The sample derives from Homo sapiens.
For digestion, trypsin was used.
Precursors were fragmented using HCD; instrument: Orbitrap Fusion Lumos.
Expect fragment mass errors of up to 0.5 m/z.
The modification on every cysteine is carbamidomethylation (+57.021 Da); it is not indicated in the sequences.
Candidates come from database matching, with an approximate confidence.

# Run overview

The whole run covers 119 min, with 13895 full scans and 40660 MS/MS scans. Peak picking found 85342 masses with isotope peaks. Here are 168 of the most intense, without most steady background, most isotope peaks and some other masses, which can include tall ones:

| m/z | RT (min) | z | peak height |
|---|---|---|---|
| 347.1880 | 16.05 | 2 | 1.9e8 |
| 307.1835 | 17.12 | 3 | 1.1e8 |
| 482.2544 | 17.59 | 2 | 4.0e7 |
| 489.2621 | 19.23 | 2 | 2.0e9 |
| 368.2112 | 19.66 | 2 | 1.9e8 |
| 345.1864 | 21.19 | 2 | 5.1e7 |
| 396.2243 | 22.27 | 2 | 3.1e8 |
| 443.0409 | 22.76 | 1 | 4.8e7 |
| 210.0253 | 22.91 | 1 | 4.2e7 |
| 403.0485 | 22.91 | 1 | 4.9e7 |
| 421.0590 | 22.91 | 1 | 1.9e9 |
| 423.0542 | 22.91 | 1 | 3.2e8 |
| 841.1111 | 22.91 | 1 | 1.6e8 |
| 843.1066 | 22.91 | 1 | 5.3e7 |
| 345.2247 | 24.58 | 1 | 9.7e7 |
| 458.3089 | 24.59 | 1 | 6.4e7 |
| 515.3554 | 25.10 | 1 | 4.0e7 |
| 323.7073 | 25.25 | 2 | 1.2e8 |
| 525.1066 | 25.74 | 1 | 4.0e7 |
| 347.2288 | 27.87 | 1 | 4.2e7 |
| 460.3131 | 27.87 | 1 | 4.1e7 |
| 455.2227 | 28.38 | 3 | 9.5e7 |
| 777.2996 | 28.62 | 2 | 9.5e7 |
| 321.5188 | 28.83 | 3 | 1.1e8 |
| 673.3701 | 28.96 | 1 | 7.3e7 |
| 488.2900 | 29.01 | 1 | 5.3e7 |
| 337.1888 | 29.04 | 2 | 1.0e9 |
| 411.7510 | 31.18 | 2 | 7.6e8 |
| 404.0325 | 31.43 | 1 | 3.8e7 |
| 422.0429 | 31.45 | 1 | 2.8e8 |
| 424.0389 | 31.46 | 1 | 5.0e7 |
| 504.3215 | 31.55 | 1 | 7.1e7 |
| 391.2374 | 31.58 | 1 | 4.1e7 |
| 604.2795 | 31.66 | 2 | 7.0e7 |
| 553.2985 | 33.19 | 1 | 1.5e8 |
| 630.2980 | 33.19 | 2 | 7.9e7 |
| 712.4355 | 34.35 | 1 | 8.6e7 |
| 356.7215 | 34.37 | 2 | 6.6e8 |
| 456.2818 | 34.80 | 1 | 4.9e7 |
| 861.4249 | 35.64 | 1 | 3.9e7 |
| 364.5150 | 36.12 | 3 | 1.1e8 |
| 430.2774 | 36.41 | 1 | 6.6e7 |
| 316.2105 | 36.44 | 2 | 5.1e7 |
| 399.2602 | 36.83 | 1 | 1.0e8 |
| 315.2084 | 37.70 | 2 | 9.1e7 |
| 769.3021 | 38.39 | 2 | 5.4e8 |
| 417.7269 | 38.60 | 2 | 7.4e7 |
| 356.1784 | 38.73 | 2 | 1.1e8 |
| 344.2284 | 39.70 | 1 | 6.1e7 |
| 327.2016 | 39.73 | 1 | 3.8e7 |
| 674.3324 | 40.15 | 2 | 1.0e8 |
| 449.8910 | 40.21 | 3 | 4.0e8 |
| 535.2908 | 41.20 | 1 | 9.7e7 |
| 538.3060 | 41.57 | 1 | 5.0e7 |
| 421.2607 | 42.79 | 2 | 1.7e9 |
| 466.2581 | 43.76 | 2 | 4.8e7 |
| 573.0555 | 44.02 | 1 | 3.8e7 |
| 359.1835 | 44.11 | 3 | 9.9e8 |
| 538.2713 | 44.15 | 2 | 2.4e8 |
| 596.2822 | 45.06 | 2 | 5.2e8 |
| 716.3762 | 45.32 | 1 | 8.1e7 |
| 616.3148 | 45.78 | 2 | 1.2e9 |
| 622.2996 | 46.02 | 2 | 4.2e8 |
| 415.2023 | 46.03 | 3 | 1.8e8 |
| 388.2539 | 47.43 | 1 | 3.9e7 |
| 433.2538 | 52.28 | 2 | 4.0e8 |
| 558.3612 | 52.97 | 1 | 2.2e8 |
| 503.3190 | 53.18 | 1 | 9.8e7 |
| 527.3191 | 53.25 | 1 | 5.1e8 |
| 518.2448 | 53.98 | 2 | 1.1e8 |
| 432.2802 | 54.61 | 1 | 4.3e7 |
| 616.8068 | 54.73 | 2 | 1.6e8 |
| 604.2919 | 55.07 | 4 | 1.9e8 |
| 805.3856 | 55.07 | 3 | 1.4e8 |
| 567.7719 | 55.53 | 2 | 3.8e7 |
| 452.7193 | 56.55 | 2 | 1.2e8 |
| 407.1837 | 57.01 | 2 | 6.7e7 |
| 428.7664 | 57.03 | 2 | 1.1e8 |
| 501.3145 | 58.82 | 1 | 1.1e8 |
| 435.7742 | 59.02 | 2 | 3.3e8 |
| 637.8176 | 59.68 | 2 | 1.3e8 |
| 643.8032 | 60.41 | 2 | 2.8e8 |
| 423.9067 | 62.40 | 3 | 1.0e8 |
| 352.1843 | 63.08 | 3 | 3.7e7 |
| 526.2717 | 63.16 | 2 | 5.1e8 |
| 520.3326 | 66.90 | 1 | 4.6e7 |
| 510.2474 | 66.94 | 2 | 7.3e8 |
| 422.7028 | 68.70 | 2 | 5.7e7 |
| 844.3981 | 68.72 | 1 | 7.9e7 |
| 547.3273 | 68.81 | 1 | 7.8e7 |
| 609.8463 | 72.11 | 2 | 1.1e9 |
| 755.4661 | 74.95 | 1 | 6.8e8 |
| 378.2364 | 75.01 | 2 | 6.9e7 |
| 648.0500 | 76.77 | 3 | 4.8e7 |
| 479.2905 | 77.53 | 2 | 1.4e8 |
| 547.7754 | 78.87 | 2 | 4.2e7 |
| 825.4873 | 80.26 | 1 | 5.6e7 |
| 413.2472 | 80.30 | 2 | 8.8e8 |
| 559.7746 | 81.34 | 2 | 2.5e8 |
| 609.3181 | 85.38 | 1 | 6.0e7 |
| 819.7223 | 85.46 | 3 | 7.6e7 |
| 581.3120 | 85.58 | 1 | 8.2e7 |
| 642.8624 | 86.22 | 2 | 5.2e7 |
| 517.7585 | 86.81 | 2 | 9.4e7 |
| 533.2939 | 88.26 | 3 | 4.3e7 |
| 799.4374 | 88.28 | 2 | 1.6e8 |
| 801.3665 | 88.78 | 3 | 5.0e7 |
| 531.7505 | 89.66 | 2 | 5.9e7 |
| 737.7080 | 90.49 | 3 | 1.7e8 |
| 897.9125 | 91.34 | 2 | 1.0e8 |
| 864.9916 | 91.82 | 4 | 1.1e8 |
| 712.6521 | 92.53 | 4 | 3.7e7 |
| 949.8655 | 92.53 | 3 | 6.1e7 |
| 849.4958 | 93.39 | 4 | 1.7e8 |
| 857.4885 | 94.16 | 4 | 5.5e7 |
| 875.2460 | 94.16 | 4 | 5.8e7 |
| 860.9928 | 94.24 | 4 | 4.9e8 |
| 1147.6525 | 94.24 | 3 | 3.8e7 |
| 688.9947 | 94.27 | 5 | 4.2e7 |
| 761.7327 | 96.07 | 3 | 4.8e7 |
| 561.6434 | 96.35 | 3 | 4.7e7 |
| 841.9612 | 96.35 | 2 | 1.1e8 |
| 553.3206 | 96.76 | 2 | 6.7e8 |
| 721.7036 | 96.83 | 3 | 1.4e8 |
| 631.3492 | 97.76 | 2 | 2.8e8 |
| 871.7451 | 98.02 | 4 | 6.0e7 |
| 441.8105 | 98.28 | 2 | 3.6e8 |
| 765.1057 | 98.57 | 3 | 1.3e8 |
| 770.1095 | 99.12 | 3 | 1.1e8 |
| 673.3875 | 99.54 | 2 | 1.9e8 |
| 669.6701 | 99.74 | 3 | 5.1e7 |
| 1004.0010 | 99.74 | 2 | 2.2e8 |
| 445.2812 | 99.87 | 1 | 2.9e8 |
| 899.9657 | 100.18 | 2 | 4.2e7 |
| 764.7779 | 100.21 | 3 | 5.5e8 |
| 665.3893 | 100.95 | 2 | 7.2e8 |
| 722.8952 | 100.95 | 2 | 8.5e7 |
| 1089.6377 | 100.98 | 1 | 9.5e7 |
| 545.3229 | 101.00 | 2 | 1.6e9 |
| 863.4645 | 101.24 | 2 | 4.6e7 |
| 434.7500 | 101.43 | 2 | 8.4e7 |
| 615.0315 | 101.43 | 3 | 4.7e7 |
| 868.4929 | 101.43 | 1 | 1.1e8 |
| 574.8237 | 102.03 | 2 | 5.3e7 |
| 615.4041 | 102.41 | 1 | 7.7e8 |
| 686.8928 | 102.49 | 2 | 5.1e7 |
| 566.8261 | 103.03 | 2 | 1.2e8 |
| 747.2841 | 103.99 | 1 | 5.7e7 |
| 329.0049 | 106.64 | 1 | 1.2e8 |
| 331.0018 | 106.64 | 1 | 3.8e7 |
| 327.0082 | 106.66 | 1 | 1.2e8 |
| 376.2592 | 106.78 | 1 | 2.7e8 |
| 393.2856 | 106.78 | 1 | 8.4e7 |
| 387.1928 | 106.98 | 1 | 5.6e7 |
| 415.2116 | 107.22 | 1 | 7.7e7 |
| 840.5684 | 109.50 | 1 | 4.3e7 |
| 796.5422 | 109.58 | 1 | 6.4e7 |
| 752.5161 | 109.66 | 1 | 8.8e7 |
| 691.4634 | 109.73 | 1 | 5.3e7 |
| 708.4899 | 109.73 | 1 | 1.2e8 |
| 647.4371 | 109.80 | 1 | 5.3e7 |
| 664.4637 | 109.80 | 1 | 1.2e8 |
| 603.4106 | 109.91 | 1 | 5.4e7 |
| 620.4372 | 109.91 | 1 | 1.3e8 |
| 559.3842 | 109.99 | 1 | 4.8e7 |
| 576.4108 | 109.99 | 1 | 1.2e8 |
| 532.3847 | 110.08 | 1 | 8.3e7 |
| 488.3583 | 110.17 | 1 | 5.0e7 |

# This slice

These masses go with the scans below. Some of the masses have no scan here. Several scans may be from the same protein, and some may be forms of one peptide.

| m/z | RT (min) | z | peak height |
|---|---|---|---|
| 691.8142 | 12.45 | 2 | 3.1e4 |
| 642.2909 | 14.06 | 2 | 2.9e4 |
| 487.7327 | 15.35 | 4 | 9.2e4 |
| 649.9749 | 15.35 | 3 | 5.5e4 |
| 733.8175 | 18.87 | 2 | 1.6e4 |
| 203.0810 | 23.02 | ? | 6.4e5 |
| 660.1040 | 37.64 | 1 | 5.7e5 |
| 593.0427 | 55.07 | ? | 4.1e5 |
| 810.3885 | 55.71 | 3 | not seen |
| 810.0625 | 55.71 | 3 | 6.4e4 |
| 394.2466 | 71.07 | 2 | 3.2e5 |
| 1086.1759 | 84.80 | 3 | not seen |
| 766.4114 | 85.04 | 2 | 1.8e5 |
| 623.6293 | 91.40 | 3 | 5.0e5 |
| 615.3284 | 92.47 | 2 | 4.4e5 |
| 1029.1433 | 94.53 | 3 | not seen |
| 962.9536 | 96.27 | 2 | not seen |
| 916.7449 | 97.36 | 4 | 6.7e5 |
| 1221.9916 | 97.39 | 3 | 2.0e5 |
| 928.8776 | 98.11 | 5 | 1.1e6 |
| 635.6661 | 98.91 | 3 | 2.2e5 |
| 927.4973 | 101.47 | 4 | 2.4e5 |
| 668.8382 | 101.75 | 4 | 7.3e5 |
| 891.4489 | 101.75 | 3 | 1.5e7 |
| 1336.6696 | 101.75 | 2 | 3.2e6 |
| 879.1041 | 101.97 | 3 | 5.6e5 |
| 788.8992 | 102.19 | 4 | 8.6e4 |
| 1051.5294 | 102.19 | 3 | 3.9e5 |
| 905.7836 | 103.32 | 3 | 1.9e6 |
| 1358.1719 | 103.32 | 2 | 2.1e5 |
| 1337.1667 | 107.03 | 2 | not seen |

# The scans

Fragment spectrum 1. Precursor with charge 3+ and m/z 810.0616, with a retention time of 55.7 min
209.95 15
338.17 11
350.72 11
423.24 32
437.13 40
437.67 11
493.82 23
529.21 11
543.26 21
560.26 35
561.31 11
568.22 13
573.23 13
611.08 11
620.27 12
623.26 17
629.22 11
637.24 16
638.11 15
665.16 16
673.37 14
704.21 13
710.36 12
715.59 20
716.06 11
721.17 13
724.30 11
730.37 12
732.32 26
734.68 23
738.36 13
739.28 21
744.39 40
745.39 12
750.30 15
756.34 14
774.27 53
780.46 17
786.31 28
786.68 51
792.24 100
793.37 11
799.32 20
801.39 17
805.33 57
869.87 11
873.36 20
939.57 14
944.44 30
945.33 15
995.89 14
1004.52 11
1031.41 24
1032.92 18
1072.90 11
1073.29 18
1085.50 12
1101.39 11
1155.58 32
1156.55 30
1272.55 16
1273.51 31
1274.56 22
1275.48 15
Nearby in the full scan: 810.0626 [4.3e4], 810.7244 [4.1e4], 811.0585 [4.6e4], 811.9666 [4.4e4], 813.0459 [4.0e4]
Suggested sequence: SREEDQQASNQPNSIALPGTSAK
Est. probability: 0.90
Protein: Developmental pluripotency-associated protein 4 (DPPA4, Q7L190)
Matched peaks: b7++ (437.13), y6-NH3 (543.26), y6 (560.26), y6 isotope (561.31), b10++ (573.23), b11++ (637.24), y7 (673.37), y8 (744.39), y8 isotope (745.39), b14++ (786.68), b7 (873.36), y10 or b8 (944.44), b9 (1031.41), y12 (1155.58), b11 (1273.51), b11 isotope (1274.56)

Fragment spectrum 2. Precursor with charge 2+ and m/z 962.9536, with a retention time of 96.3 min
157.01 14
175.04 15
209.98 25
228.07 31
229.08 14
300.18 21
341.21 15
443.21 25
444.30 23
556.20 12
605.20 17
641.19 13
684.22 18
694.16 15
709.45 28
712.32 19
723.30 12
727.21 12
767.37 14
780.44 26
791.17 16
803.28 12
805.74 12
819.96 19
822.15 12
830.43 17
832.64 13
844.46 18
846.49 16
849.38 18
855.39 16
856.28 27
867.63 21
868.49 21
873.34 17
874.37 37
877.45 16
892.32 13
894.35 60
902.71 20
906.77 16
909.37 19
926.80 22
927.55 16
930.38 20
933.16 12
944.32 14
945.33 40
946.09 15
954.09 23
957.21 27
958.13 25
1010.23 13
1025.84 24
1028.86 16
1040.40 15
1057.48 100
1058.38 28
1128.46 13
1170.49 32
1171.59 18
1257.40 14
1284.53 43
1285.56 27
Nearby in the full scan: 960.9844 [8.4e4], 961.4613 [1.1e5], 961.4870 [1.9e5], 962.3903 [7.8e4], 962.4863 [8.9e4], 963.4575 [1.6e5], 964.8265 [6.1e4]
Suggested sequence: [+43.0058]-LALDGQNIYNACCTLR
Est. probability: 0.85
Protein: Polypyrimidine tract-binding protein 2 (PTBP2, Q9UKA9)
Matched peaks: b1 (157.01), y1 (175.04), b2 (228.07), b3 (341.21), b6 (641.19), y5 (709.45), y6 (780.44), y14++ (849.38), b8 (868.49), y7 (894.35), precursor-H2O++ (954.09), y8-NH3 (1040.40), y8 (1057.48), y8 isotope (1058.38), b10-NH3 (1128.46), y9 (1170.49), y9 isotope (1171.59), y10 (1284.53), y10 isotope (1285.56)

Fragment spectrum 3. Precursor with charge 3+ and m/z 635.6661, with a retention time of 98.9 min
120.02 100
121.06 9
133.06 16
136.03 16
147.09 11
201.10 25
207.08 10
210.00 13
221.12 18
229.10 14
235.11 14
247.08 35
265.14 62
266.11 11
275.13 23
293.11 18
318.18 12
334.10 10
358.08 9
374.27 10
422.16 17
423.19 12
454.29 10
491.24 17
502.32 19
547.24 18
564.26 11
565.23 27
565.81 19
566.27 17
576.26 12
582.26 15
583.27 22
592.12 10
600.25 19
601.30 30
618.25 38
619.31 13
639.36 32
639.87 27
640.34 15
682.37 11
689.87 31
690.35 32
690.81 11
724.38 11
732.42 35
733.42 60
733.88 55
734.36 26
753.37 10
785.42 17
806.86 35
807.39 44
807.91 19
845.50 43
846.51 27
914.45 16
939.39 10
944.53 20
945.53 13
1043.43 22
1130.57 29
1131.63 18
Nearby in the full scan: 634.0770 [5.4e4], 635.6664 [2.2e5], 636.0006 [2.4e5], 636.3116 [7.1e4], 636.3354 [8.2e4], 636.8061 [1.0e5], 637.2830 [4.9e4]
Suggested sequence: EYFSTFGEVLMVQVKK
Est. probability: 0.99
Protein: TAR DNA-binding protein 43 (TARDBP, Q13148)
Matched peaks: F immonium (120.02), Y immonium (136.03), y1 (147.09), a2 (265.14), y2 (275.13), b2 (293.11), y3 (374.27), b3-H2O (422.16), y4 (502.32), y10++ (565.81), a5 (600.25), y5 (601.30), y11++ (639.36), y12++ (690.35), y6 (732.42), y13++ (733.42), y14++ (807.39), y7 (845.50), y7 isotope (846.51), y8 (944.53), y8 isotope (945.53), y10 (1130.57), y10 isotope (1131.63)

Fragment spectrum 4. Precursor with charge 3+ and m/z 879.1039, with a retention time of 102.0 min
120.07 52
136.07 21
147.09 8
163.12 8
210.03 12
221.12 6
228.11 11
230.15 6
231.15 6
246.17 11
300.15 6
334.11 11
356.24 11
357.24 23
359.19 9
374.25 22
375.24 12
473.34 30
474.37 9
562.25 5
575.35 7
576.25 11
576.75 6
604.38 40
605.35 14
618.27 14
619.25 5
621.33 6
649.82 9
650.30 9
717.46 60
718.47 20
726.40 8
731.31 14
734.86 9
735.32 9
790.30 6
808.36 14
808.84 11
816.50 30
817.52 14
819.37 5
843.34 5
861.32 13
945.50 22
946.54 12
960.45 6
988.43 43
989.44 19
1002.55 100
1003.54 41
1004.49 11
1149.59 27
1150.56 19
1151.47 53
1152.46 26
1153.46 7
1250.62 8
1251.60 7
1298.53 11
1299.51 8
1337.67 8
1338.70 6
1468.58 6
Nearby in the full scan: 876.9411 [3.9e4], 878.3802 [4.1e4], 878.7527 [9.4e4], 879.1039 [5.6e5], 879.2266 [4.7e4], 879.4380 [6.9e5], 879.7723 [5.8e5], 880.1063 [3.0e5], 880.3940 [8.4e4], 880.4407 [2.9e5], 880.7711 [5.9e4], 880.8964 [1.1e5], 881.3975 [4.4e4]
Suggested sequence: [+43.0058]-TTEQDLKEYFSTFGEVLMVQVK
Est. probability: 0.70
Protein: TAR DNA-binding protein 43 (TARDBP, Q13148), if the peptide is right
Matched peaks: F immonium (120.07), Y immonium (136.07), y1 (147.09), b2-H2O or y2-H2O (228.11), y2 (246.17), y3-H2O (356.24), y3-NH3 or b3-H2O (357.24), y6++ (359.19), y3 (374.25), y4 (473.34), y4 isotope (474.37), y10++ (575.35), b9++ (576.25), y5 (604.38), y5 isotope (605.35), b5 (618.27), b5 isotope (619.25), b10++ (649.82), y6 (717.46), y6 isotope (718.47), b6 (731.31), b12-NH3++ or b12-H2O++ (735.32), b13-H2O++ (808.36), y7 (816.50), y8 (945.50), y8 isotope (946.54), b8 (988.43), b8 isotope (989.44), y9 (1002.55), y9 isotope (1003.54), y10 (1149.59), y10 isotope (1150.56), b9 (1151.47), b9 isotope (1152.46), y11 (1250.62), y11 isotope (1251.60), b10 (1298.53), b10 isotope (1299.51), y12 (1337.67), y12 isotope (1338.70), b12-H2O (1468.58)

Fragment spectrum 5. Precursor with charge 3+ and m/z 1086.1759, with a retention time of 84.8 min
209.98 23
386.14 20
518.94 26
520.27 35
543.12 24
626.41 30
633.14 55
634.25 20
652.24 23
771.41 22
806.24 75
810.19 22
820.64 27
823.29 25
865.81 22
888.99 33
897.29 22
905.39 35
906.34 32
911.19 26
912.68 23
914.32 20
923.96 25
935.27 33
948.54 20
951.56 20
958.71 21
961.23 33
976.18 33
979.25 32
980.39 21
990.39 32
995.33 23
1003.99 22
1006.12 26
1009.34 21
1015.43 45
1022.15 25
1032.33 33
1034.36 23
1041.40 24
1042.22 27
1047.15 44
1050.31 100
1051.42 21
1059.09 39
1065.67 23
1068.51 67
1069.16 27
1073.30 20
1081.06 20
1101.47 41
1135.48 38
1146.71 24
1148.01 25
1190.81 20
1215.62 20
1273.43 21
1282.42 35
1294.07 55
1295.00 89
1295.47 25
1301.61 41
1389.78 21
Suggested sequence: RGSDELLSGSVLSSPNSNM[+15.9949]SSMVVTANGNDSK
Est. probability: 0.75
Next best: RGSDELLSGSVLSSPNSNMSSM[+15.9949]VVTANGNDSK (confidence 0.15)
Too few site-determining ions to place the modification firmly.
Protein: Polypyrimidine tract-binding protein 2 (PTBP2, Q9UKA9)
Matched peaks for the leading candidate: b7++ (386.14), y5 (520.27), y6 (634.25), b7 (771.41), y8 (806.24), b9-H2O (897.29), y9 (905.39), y18++ (935.27), y20++ (1022.15), b11 (1101.47), y11 (1135.48), b13 (1301.61)

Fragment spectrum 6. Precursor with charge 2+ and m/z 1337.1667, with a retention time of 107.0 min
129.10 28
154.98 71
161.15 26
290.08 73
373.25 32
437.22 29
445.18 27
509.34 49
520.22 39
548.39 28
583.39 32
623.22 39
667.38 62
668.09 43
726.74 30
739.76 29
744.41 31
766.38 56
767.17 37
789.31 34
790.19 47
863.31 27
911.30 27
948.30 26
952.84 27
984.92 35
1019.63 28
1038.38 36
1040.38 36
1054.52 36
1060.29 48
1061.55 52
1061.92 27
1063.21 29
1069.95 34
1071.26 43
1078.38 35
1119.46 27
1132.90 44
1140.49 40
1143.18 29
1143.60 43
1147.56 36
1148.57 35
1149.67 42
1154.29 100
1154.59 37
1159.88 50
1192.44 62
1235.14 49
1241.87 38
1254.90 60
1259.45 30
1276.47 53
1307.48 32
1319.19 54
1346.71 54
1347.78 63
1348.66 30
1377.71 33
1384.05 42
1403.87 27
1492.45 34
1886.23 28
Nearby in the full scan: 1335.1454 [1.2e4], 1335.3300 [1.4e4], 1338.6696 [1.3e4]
Suggested sequence: AFAFVTFADDQIAQSLCGEDLIIK selected as M+1
Est. probability: 0.30
Next best: AFAFVTFADDQIAQ[+0.9840]SLCGEDLIIK (confidence 0.10)
Deamidation and a 13C precursor both add about 1 Da.
Protein: TAR DNA-binding protein 43 (TARDBP, Q13148), if the peptide is right
Matched peaks for the leading candidate: y1-H2O (129.10), b3 (290.08), y3 (373.25), b4 (437.22), b7-H2O (766.38), y9 (1060.29), y10 (1147.56), y21++ (1192.44), y12 (1346.71)

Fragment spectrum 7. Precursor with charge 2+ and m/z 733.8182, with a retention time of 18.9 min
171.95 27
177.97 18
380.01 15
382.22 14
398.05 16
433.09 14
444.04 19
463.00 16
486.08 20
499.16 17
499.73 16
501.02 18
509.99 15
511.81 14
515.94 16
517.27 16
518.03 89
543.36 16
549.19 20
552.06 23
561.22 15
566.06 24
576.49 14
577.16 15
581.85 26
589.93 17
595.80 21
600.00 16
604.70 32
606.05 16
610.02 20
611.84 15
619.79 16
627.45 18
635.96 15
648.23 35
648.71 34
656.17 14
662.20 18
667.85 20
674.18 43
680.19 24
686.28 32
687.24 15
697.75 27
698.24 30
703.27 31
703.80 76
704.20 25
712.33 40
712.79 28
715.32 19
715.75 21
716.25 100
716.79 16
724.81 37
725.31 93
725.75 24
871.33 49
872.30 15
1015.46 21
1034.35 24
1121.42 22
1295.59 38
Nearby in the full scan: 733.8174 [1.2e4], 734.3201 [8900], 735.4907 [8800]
Suggested sequence: [+43.0058]-QSSSYGQHESASR
Est. probability: 0.90
Protein: Hornerin (HRNR, Q86YZ3), a common contaminant
Matched peaks: b1 (171.95), b4 (433.09), y9++ (518.03), y5 (549.19), y10++ (561.22), y11++ (604.70), y12++ (648.23), y6 (686.28), y6 isotope (687.24), precursor-H2O++ (724.81), y8 (871.33), y8 isotope (872.30), y9 (1034.35), y10 (1121.42), y12 (1295.59)

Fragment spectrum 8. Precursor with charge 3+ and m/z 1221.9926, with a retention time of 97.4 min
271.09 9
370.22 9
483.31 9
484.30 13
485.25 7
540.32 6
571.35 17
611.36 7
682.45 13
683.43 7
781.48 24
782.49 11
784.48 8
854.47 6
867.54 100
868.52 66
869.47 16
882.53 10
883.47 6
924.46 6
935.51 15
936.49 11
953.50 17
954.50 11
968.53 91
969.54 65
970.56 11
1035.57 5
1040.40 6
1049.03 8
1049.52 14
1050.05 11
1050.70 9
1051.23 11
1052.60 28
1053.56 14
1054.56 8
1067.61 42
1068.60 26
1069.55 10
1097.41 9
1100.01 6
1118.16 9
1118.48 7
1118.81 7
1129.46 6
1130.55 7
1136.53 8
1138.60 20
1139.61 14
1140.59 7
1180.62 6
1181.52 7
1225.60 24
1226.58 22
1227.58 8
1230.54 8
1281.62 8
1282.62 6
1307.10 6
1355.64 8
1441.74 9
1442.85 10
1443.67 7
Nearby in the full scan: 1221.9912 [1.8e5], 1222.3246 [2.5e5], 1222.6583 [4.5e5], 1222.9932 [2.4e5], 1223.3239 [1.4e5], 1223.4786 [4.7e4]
Suggested sequence: AQAVLQAVTAVQTANTPLSGTTVSESAVTPAQSPVLR
Est. probability: 0.99
Protein: Polypyrimidine tract-binding protein 2 (PTBP2, Q9UKA9)
Matched peaks: b3 (271.09), b4 (370.22), b5 (483.31), y4 (484.30), y5 (571.35), b6 (611.36), b7 (682.45), b7 isotope (683.43), b8 (781.48), b8 isotope (782.49), b16++ (784.48), a9 (854.47), y8 (867.54), y8 isotope (868.52), b9 (882.53), b9 isotope (883.47), b10 (953.50), b10 isotope (954.50), y9 (968.53), y9 isotope (969.54), b11-NH3 (1035.57), y21++ (1049.03), b11 (1052.60), b11 isotope (1053.56), y10 (1067.61), y10 isotope (1068.60), y11 (1138.60), y11 isotope (1139.61), b12 (1180.62), y12 (1225.60), y12 isotope (1226.58), b13 (1281.62), b13 isotope (1282.62), y14 (1441.74)

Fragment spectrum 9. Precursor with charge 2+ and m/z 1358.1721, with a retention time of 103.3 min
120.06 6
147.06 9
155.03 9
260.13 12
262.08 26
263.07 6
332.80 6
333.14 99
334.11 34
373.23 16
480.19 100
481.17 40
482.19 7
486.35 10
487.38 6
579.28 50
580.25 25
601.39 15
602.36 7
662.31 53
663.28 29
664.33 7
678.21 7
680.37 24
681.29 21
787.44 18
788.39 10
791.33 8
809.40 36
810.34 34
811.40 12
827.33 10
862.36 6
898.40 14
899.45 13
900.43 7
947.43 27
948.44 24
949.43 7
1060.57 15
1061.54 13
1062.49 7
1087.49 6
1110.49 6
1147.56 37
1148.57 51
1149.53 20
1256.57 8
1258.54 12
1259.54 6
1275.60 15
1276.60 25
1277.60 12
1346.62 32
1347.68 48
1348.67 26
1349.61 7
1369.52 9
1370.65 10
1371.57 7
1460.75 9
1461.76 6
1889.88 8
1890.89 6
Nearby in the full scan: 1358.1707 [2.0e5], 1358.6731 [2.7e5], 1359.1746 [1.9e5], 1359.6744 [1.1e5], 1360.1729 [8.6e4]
Suggested sequence: [+43.0058]-AFAFVTFADDQIAQSLCGEDLIIK
Est. probability: 0.90
Protein: TAR DNA-binding protein 43 (TARDBP, Q13148)
Matched peaks: F immonium (120.06), y1 (147.06), y2 (260.13), b2 (262.08), b3 (333.14), y3 (373.23), b4 (480.19), b4 isotope (481.17), y4 (486.35), b5 (579.28), b5 isotope (580.25), y5 (601.39), y5 isotope (602.36), b6-H2O (662.31), b6-H2O isotope (663.28), b6 (680.37), y7 (787.44), y7 isotope (788.39), b7-H2O (809.40), b7 (827.33), b8 (898.40), y8 (947.43), y9 (1060.57), b10-H2O (1110.49), y10 (1147.56), b11 (1256.57), y11-NH3 (1258.54), y11-NH3 isotope (1259.54), y11 (1275.60), y12 (1346.62), b12 (1369.52)

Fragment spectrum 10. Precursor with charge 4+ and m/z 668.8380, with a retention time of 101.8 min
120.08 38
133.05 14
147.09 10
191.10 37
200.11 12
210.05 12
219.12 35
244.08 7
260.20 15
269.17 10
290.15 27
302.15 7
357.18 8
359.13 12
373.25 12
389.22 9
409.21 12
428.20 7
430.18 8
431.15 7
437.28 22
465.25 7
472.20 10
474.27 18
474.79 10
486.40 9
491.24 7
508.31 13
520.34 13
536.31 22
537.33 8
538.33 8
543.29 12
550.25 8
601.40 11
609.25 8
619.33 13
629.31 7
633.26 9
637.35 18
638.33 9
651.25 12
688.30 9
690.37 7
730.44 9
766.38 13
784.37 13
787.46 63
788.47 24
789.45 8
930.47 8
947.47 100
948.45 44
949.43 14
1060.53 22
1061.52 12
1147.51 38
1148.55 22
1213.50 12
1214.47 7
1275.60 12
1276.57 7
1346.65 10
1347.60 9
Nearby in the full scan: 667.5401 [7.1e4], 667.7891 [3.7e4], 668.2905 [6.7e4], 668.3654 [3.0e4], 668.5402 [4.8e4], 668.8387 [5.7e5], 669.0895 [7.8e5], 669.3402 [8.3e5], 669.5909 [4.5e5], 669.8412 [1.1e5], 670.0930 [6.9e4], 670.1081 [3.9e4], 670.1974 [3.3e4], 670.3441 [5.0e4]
Relative to scan 9, the neutral mass is about 43.01 Da lighter. The peaks in common include scan 9's y4, y5, y7, y8, y9, y10, y11 and y12. Shifted by that mass: scan 9's b2 to 219.12, b3 to 290.15, b4 to 437.28, b5 to 536.31, b6 to 637.35.
Suggested sequence: AFAFVTFADDQIAQSLCGEDLIIK
Est. probability: 0.99
Protein: TAR DNA-binding protein 43 (TARDBP, Q13148)
Matched peaks: F immonium (120.08), y1 (147.09), a2 (191.10), b2 (219.12), y2 (260.20), b3 (290.15), y3 (373.25), a4 (409.21), b8++ (428.20), b4 (437.28), y8-H2O++ (465.25), y8++ (474.27), y4 (486.40), a5 (508.31), b5 (536.31), b5 isotope (537.33), b10++ (543.29), y5 (601.40), b6-H2O (619.33), b6 (637.35), b6 isotope (638.33), b13-H2O++ (690.37), y6 (730.44), b7-H2O (766.38), b7 (784.37), y7 (787.46), y7 isotope (788.47), y8-NH3 (930.47), y8 (947.47), y8 isotope (948.45), y9 (1060.53), y9 isotope (1061.52), y10 (1147.51), y10 isotope (1148.55), b11 (1213.50), b11 isotope (1214.47), y11 (1275.60), y11 isotope (1276.57), y12 (1346.65), y12 isotope (1347.60)

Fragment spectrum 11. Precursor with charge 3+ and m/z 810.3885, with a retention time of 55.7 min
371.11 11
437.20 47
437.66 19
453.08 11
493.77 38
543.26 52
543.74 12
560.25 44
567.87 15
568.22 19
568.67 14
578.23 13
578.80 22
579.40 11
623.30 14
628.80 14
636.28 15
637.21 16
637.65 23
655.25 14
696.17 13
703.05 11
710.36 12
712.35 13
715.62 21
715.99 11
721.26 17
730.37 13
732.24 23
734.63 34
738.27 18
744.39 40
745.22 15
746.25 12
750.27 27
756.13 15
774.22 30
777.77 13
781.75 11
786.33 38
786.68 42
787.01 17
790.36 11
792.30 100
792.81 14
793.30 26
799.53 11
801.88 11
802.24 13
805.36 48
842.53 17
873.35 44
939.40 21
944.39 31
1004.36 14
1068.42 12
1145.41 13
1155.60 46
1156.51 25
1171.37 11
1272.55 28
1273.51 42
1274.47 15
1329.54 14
Suggested sequence: SREEDQQASNQPN[+0.9840]SIALPGTSAK
Est. probability: 0.40
Next best: SREEDQQASNQ[+0.9840]PNSIALPGTSAK (confidence 0.25); SREEDQQASNQPNSIALPGTSAK selected as M+1 (confidence 0.10); SREEDQQASN[+0.9840]QPNSIALPGTSAK (confidence 0.10)
Protein: Developmental pluripotency-associated protein 4 (DPPA4, Q7L190)
Matched peaks for the leading candidate: b7++ (437.20), y6-NH3 (543.26), y6 (560.25), y12++ (578.80), b11++ (637.21), y8 (744.39), b14-H2O++ (777.77), b14++ (786.68), b7 (873.35), b8 (944.39), b10 (1145.41), b11 (1273.51), b11 isotope (1274.47)

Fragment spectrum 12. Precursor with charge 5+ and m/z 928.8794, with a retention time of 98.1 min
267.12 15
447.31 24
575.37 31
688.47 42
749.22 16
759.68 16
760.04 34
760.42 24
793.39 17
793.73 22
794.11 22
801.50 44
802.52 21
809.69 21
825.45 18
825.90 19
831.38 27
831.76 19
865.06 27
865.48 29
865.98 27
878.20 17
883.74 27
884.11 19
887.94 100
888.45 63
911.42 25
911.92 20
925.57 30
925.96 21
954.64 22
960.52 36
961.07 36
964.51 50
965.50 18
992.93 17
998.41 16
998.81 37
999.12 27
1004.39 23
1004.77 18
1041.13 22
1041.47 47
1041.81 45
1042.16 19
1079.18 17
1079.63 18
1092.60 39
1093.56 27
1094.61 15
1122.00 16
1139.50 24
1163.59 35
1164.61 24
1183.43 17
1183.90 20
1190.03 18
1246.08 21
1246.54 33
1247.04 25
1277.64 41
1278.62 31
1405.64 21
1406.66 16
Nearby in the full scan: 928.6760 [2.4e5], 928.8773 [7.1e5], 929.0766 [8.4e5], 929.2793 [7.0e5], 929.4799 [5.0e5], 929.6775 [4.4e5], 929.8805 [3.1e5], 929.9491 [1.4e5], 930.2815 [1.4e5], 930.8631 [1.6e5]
Suggested sequence: HESGASIKIDEPLEGSEDRIITITGTQDQIQNAQYLLQNSVK selected as M+1
Est. probability: 0.90
Matched peaks: b2 (267.12), y4 (447.31), y5 (575.37), y6 (688.47), b21+++ or y13++ (760.04), b22+++ (793.73), y7 (801.50), y7 isotope (802.52), b16++ (825.90), b23+++ (831.38), b24+++ (865.06), b25+++ (884.11), b27+++ (960.52), y8 (964.51), y8 isotope (965.50), b28+++ (998.81), b29+++ (1041.47), b30+++ (1079.18), y9 (1092.60), y9 isotope (1093.56), b21++ or a11 (1139.50), y10 (1163.59), y10 isotope (1164.61), b33+++ (1183.43), b22++ (1190.03), b23++ (1246.08), y11 (1277.64), y11 isotope (1278.62), y12 (1405.64), y12 isotope (1406.66)

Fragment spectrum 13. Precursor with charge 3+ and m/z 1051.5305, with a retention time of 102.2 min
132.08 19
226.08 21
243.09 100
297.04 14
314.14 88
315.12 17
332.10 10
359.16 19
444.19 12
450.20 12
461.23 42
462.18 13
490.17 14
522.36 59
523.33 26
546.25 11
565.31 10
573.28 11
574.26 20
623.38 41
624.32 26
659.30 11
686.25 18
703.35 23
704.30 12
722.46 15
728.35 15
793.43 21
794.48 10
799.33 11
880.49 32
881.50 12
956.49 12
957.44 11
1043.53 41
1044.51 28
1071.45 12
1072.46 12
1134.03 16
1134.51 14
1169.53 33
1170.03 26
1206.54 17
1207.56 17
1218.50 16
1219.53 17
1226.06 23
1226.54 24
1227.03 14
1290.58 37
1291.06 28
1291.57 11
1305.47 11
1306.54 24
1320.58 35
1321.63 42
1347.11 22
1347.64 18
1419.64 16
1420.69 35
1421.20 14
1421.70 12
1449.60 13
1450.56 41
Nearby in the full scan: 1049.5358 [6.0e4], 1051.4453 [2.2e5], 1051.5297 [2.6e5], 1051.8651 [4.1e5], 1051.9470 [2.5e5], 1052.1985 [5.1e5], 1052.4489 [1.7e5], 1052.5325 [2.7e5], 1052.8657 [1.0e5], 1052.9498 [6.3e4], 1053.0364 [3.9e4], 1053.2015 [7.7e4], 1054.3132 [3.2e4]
Suggested sequence: NQAFLELATEEAAITMVNYYSAVTPHLR
Est. probability: 0.99
Protein: Polypyrimidine tract-binding protein 2 (PTBP2, Q9UKA9)
Matched peaks: b2-NH3 (226.08), b2 (243.09), b3-NH3 (297.04), b3 (314.14), b4-NH3 or b8++ (444.19), b4 (461.23), b4 isotope (462.18), y4 (522.36), y4 isotope (523.33), a5 (546.25), b5 (574.26), y5 (623.38), b6 (703.35), b6 isotope (704.30), y6 (722.46), y7 (793.43), y7 isotope (794.48), b7-NH3 (799.33), y8 (880.49), y8 isotope (881.50), y9 (1043.53), y9 isotope (1044.51), y20++ (1134.03), y21++ (1169.53), y10 (1206.54), y22++ (1226.06), y23++ (1290.58), y11 (1320.58), y24++ (1347.11), y12 (1419.64), y25++ (1420.69)

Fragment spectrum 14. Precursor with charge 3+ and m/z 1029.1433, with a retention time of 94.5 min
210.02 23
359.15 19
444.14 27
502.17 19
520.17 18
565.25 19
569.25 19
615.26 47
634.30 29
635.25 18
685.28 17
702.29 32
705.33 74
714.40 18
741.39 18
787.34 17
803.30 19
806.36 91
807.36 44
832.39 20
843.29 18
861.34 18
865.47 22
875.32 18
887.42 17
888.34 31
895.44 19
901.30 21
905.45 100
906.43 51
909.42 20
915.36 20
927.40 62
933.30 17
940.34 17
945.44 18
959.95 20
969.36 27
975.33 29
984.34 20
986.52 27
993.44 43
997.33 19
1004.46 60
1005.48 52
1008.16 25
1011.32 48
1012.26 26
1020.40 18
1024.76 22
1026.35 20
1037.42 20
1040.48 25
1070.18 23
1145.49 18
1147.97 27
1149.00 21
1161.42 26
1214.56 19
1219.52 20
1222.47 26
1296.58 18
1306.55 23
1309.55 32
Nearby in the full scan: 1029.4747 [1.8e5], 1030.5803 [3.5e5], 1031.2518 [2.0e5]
Suggested sequence: GSDELLSGSVLSSPNSNMSSMVVTANGNDSK selected as M+1
Est. probability: 0.85
Protein: Polypyrimidine tract-binding protein 2 (PTBP2, Q9UKA9)
Matched peaks: b5 (502.17), y5 (520.17), b6 (615.26), y6 (634.30), b7 (702.29), y7 (705.33), b8-H2O (741.39), y8 (806.36), y8 isotope (807.36), y9-H2O (887.42), b18++ (888.34), y9 (905.45), y9 isotope (906.43), y18++ or b10-H2O (927.40), b10 (945.44), b20++ (975.33), y10 (1004.46), b11-H2O (1040.48), b12 (1145.49), b13-H2O (1214.56), y12 (1222.47), y13 (1309.55)

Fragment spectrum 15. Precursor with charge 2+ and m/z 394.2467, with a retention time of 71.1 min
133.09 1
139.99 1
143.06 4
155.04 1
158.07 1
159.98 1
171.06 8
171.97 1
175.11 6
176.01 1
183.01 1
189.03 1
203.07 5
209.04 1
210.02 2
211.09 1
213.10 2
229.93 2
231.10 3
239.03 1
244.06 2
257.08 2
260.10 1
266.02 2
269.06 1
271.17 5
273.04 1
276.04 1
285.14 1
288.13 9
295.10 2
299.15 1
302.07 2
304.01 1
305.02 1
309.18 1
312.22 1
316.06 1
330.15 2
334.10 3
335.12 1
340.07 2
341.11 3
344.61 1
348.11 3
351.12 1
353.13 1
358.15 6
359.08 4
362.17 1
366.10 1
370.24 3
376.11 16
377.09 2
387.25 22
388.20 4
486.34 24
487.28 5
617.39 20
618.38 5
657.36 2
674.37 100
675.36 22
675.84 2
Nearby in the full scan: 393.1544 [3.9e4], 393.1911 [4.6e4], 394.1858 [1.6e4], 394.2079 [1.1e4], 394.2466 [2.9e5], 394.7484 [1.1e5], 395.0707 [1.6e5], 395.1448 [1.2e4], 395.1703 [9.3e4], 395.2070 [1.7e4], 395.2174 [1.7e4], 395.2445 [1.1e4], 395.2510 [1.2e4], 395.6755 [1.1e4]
Suggested sequence: IAMAIIR
Est. probability: 0.45
Next best: LAMAILR (confidence 0.45)
I/L variants: identical fragment masses.
Protein: Probable E3 ubiquitin-protein ligase HERC3 (HERC3, Q15034) (or a close relative)
Matched peaks for the leading candidate: y1 (175.11), y2-NH3 (271.17), y2 or a3 (288.13), b4 (387.25), b4 isotope (388.20), y6 (674.37), y6 isotope (675.36)

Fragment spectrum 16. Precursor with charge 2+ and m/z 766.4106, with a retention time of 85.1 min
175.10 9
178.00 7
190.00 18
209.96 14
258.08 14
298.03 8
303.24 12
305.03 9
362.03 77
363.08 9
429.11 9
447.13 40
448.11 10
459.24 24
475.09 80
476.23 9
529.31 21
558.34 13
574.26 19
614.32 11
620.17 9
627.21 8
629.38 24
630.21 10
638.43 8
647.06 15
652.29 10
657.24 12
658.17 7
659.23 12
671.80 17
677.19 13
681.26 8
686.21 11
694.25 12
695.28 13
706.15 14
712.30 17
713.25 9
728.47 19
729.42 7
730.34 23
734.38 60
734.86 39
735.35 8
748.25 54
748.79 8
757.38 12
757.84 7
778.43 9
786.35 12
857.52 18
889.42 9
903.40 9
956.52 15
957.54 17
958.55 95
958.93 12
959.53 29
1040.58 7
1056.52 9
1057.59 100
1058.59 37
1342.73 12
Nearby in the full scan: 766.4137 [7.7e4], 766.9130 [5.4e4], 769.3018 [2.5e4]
Suggested sequence: [+42.0106]-M[+15.9949]DGIVTEVAVGVKR
Est. probability: 0.99
Protein: Polypyrimidine tract-binding protein 2 (PTBP2, Q9UKA9)
Matched peaks: y1 (175.10), b1 (190.00), y2 (303.24), b2 (305.03), b3 (362.03), b3 isotope (363.08), a4 (447.13), y4 (459.24), b4 (475.09), b4 isotope (476.23), y10++ (529.31), y5 (558.34), b5 (574.26), y12++ (614.32), y6 (629.38), y6 isotope (630.21), b6-H2O (657.24), y13++ (671.80), y7 (728.47), y7 isotope (729.42), precursor-H2O++ (757.38), b7-H2O (786.35), y8 (857.52), b8 (903.40), y9 (958.55), y10-NH3 (1040.58), y10 (1057.59), y10 isotope (1058.59), y13 (1342.73)

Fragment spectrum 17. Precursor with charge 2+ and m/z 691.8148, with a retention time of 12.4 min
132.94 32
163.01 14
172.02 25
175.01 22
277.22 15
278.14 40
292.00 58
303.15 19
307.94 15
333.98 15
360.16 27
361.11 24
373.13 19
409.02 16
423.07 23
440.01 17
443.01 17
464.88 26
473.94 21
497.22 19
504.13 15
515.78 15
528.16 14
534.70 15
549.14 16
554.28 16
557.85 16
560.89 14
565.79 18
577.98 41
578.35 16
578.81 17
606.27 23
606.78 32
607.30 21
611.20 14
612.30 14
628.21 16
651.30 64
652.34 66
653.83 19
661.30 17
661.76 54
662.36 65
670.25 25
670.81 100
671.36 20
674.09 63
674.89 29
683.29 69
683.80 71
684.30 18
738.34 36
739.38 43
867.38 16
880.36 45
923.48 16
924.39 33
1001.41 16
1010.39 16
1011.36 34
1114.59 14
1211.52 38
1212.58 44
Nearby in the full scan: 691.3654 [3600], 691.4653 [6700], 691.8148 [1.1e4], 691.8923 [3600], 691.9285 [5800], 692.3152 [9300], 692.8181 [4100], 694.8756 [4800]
Suggested sequence: [+43.0058]-QGSGSGQSPGHGQR
Est. probability: 0.90
Protein: Hornerin (HRNR, Q86YZ3), a common contaminant
Matched peaks: b1 (172.02), y1 (175.01), y2 (303.15), y3 (360.16), b4 (373.13), y4 (497.22), y5 (554.28), y12++ (577.98), y13++ (606.78), b7-NH3 (628.21), y6 (651.30), y7 (738.34), y9 (923.48), y10 (1010.39), y13 (1211.52)

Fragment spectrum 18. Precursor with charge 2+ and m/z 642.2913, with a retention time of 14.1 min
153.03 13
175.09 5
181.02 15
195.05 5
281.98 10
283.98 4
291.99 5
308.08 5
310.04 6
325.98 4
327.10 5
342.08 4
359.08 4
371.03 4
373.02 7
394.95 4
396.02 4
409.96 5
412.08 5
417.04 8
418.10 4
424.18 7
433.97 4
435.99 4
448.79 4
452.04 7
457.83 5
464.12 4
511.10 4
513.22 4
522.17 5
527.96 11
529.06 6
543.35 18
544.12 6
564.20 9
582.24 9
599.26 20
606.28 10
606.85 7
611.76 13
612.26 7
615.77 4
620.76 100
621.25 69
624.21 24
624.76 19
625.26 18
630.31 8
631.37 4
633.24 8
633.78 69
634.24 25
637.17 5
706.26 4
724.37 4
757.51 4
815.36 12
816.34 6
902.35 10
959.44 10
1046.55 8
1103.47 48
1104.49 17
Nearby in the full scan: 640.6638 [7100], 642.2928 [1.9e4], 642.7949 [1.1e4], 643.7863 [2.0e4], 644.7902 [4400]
Suggested sequence: [+43.0058]-HGSGSGQSPSPSR
Est. probability: 0.90
Protein: Hornerin (HRNR, Q86YZ3), a common contaminant
Matched peaks: a1 (153.03), y1 (175.09), b1 (181.02), y3-NH3 (342.08), y3 (359.08), y5 or y12-H2O++ (543.35), y6-H2O (612.26), y6 (630.31), y6 isotope (631.37), precursor-H2O++ (633.24), precursor-NH3++ (634.24), b7-NH3 (637.17), y8 (815.36), y8 isotope (816.34), y9 (902.35), y10 (959.44), y11 (1046.55), y12 (1103.47), y12 isotope (1104.49)

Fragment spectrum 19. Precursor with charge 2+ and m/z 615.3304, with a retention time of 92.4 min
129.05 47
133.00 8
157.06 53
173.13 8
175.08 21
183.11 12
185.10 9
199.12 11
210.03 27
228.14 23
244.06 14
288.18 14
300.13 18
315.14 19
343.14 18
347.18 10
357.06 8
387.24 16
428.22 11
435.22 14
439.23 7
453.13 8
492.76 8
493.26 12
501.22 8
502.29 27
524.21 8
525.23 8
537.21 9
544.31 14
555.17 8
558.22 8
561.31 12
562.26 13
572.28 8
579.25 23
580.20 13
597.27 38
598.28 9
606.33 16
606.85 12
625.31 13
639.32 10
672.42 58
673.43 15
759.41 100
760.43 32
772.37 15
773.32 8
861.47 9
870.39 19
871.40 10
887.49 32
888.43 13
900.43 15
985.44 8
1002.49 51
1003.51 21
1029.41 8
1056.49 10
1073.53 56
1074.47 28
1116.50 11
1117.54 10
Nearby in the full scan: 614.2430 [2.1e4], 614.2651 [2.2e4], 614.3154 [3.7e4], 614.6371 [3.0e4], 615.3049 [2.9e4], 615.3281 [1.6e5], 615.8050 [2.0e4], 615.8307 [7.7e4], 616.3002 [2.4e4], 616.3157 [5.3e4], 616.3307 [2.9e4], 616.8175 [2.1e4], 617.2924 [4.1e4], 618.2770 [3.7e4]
Suggested sequence: [+43.0058]-LADQSGLDVIR
Est. probability: 0.85
Protein: Large ribosomal subunit protein mL43 (MRPL43, Q8N983)
Matched peaks: a1 (129.05), b1 (157.06), y1 (175.08), b2-H2O (210.03), b2 (228.14), y2 (288.18), a3 (315.14), b3 (343.14), y3 (387.24), b4-H2O (453.13), y9-H2O++ (492.76), y4 (502.29), b5 (558.22), b6-H2O (597.27), precursor-H2O++ (606.33), y6 (672.42), y6 isotope (673.43), y7 (759.41), y7 isotope (760.43), y8 (887.49), y8 isotope (888.43), y9-NH3 (985.44), y9 (1002.49), y9 isotope (1003.51), y10-NH3 (1056.49), y10 (1073.53), y10 isotope (1074.47)

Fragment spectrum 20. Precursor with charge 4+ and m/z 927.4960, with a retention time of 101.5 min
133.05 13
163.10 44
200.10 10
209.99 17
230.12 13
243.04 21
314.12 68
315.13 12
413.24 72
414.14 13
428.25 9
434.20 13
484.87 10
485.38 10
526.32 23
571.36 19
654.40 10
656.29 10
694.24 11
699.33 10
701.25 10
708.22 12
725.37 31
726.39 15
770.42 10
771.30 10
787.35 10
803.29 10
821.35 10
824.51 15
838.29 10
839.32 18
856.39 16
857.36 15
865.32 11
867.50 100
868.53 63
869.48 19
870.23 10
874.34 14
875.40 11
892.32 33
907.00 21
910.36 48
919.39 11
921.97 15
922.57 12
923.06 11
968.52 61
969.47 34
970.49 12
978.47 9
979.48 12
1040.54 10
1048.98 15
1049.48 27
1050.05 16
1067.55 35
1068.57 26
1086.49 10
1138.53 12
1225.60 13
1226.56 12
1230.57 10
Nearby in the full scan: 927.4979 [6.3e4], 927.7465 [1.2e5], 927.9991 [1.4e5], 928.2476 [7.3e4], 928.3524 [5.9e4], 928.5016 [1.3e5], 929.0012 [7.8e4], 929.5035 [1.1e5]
Relative to scan 8, the neutral mass is about 43.00 Da heavier. Shared peaks include scan 8's y5, y8, y9, y10, y11, y12 and y21++. Moved by the same mass: scan 8's b3 to 314.12, b4 to 413.24, b5 to 526.32, b6 to 654.40, b7 to 725.37.
Suggested sequence: [+43.0058]-AQAVLQAVTAVQTANTPLSGTTVSESAVTPAQSPVLR
Est. probability: 0.85
Protein: Polypyrimidine tract-binding protein 2 (PTBP2, Q9UKA9)
Matched peaks: b2 (243.04), b3 (314.12), b4 (413.24), b4 isotope (414.14), y8++ (434.20), y9++ (484.87), b5 (526.32), y5 (571.36), b6 (654.40), y6 (699.33), b7 (725.37), b7 isotope (726.39), y7 (770.42), b8 (824.51), y8 (867.50), y8 isotope (868.53), y9 (968.52), y9 isotope (969.47), b10-H2O (978.47), b10-NH3 (979.48), y21++ (1048.98), y10 (1067.55), y10 isotope (1068.57), y11 (1138.53), y12 (1225.60), y12 isotope (1226.56)

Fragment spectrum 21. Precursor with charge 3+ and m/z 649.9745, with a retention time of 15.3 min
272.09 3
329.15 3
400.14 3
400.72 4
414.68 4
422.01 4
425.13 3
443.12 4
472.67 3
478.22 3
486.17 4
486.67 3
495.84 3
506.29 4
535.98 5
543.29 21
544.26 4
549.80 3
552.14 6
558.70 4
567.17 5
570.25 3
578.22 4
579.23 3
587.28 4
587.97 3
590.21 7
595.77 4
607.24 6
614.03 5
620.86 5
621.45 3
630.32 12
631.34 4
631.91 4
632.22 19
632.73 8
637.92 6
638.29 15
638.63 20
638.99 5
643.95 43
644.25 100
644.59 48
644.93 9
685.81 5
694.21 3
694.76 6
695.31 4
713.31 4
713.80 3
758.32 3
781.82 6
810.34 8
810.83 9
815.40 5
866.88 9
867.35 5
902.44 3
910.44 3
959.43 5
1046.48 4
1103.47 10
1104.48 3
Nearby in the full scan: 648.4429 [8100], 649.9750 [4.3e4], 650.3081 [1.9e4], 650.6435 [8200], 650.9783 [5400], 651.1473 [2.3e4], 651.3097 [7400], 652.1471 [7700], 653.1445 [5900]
Relative to scan 18, the neutral mass is about 664.33 Da heavier. Recurring here: that scan's y6, y8, y10 and y12.
Suggested sequence: QSLGHGQHGSGSGQSPSPSR
Est. probability: 0.99
Protein: Hornerin (HRNR, Q86YZ3), a common contaminant
Matched peaks: b3 (329.15), y5 (543.29), y5 isotope (544.26), b13++ (595.77), y13++ (620.86), y6 (630.32), y6 isotope (631.34), precursor-H2O+++ (644.25), y15++ (713.31), y7 (758.32), y16++ (781.82), y17++ (810.83), y8 (815.40), y18++ (866.88), y19++ (910.44), y10 (959.43), y12 (1103.47), y12 isotope (1104.48)

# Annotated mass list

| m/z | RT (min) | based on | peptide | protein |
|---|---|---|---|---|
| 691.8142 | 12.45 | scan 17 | [+43.0058]-QGSGSGQSPGHGQR | HRNR, a contaminant |
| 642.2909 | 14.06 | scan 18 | [+43.0058]-HGSGSGQSPSPSR | HRNR, a contaminant |
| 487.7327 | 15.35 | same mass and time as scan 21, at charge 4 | QSLGHGQHGSGSGQSPSPSR | HRNR, a contaminant |
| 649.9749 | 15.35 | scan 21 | QSLGHGQHGSGSGQSPSPSR | HRNR, a contaminant |
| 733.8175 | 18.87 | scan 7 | [+43.0058]-QSSSYGQHESASR | HRNR, a contaminant |
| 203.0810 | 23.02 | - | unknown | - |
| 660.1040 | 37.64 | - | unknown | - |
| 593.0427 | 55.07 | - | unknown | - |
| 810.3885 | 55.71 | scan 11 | SREEDQQASNQPN[+0.9840]SIALPGTSAK (modification uncertain) | DPPA4 |
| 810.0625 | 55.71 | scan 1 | SREEDQQASNQPNSIALPGTSAK | DPPA4 |
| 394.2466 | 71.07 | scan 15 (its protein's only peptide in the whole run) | IAMAIIR (I or L uncertain) | HERC3 (or a close relative) (rests on one peptide) |
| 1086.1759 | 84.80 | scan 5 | RGSDELLSGSVLSSPNSNM[+15.9949]SSMVVTANGNDSK (site uncertain) | PTBP2 |
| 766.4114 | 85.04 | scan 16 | [+42.0106]-M[+15.9949]DGIVTEVAVGVKR | PTBP2 |
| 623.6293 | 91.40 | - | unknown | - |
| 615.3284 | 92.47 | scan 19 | [+43.0058]-LADQSGLDVIR | MRPL43 |
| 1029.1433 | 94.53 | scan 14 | GSDELLSGSVLSSPNSNMSSMVVTANGNDSK selected as M+1 | PTBP2 |
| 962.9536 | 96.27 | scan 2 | [+43.0058]-LALDGQNIYNACCTLR | PTBP2 |
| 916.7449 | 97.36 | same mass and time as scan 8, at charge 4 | AQAVLQAVTAVQTANTPLSGTTVSESAVTPAQSPVLR | PTBP2 |
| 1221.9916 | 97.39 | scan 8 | AQAVLQAVTAVQTANTPLSGTTVSESAVTPAQSPVLR | PTBP2 |
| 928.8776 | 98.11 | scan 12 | HESGASIKIDEPLEGSEDRIITITGTQDQIQNAQYLLQNSVK selected as M+1 | - |
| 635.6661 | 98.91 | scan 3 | EYFSTFGEVLMVQVKK | TARDBP |
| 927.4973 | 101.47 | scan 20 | [+43.0058]-AQAVLQAVTAVQTANTPLSGTTVSESAVTPAQSPVLR | PTBP2 |
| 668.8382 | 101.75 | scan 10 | AFAFVTFADDQIAQSLCGEDLIIK | TARDBP |
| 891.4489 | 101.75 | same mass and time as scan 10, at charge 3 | AFAFVTFADDQIAQSLCGEDLIIK | TARDBP |
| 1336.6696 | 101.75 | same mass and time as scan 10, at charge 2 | AFAFVTFADDQIAQSLCGEDLIIK | TARDBP |
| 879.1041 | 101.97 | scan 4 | [+43.0058]-TTEQDLKEYFSTFGEVLMVQVK (uncertain) | TARDBP, if the peptide is right |
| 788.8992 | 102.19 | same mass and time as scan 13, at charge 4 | NQAFLELATEEAAITMVNYYSAVTPHLR | PTBP2 |
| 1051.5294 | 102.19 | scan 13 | NQAFLELATEEAAITMVNYYSAVTPHLR | PTBP2 |
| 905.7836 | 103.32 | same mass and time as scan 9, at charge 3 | [+43.0058]-AFAFVTFADDQIAQSLCGEDLIIK | TARDBP |
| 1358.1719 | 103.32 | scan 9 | [+43.0058]-AFAFVTFADDQIAQSLCGEDLIIK | TARDBP |
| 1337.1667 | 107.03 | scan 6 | AFAFVTFADDQIAQSLCGEDLIIK selected as M+1 (only a guess) | TARDBP, if the peptide is right |

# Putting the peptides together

- Scans 2, 5, 8, 13, 14, 16 and 20: 6 peptides of Polypyrimidine tract-binding protein 2 (PTBP2, Q9UKA9). These scans cover residues 1-45, 95-122, 146-182 and 236-251 of its 531 residues.
- Scans 3, 9 and 10: 2 peptides of TAR DNA-binding protein 43 (TARDBP, Q13148). These scans cover residues 122-137 and 228-251 of its 414 residues. Scans 4 and 6 may belong here too.
- Scans 7, 17, 18 and 21: 4 peptides of Hornerin (HRNR, Q86YZ3), a common contaminant. These scans cover residues 396-408, 533-545, 992-1011 and 1118-1131 of its 2850 residues.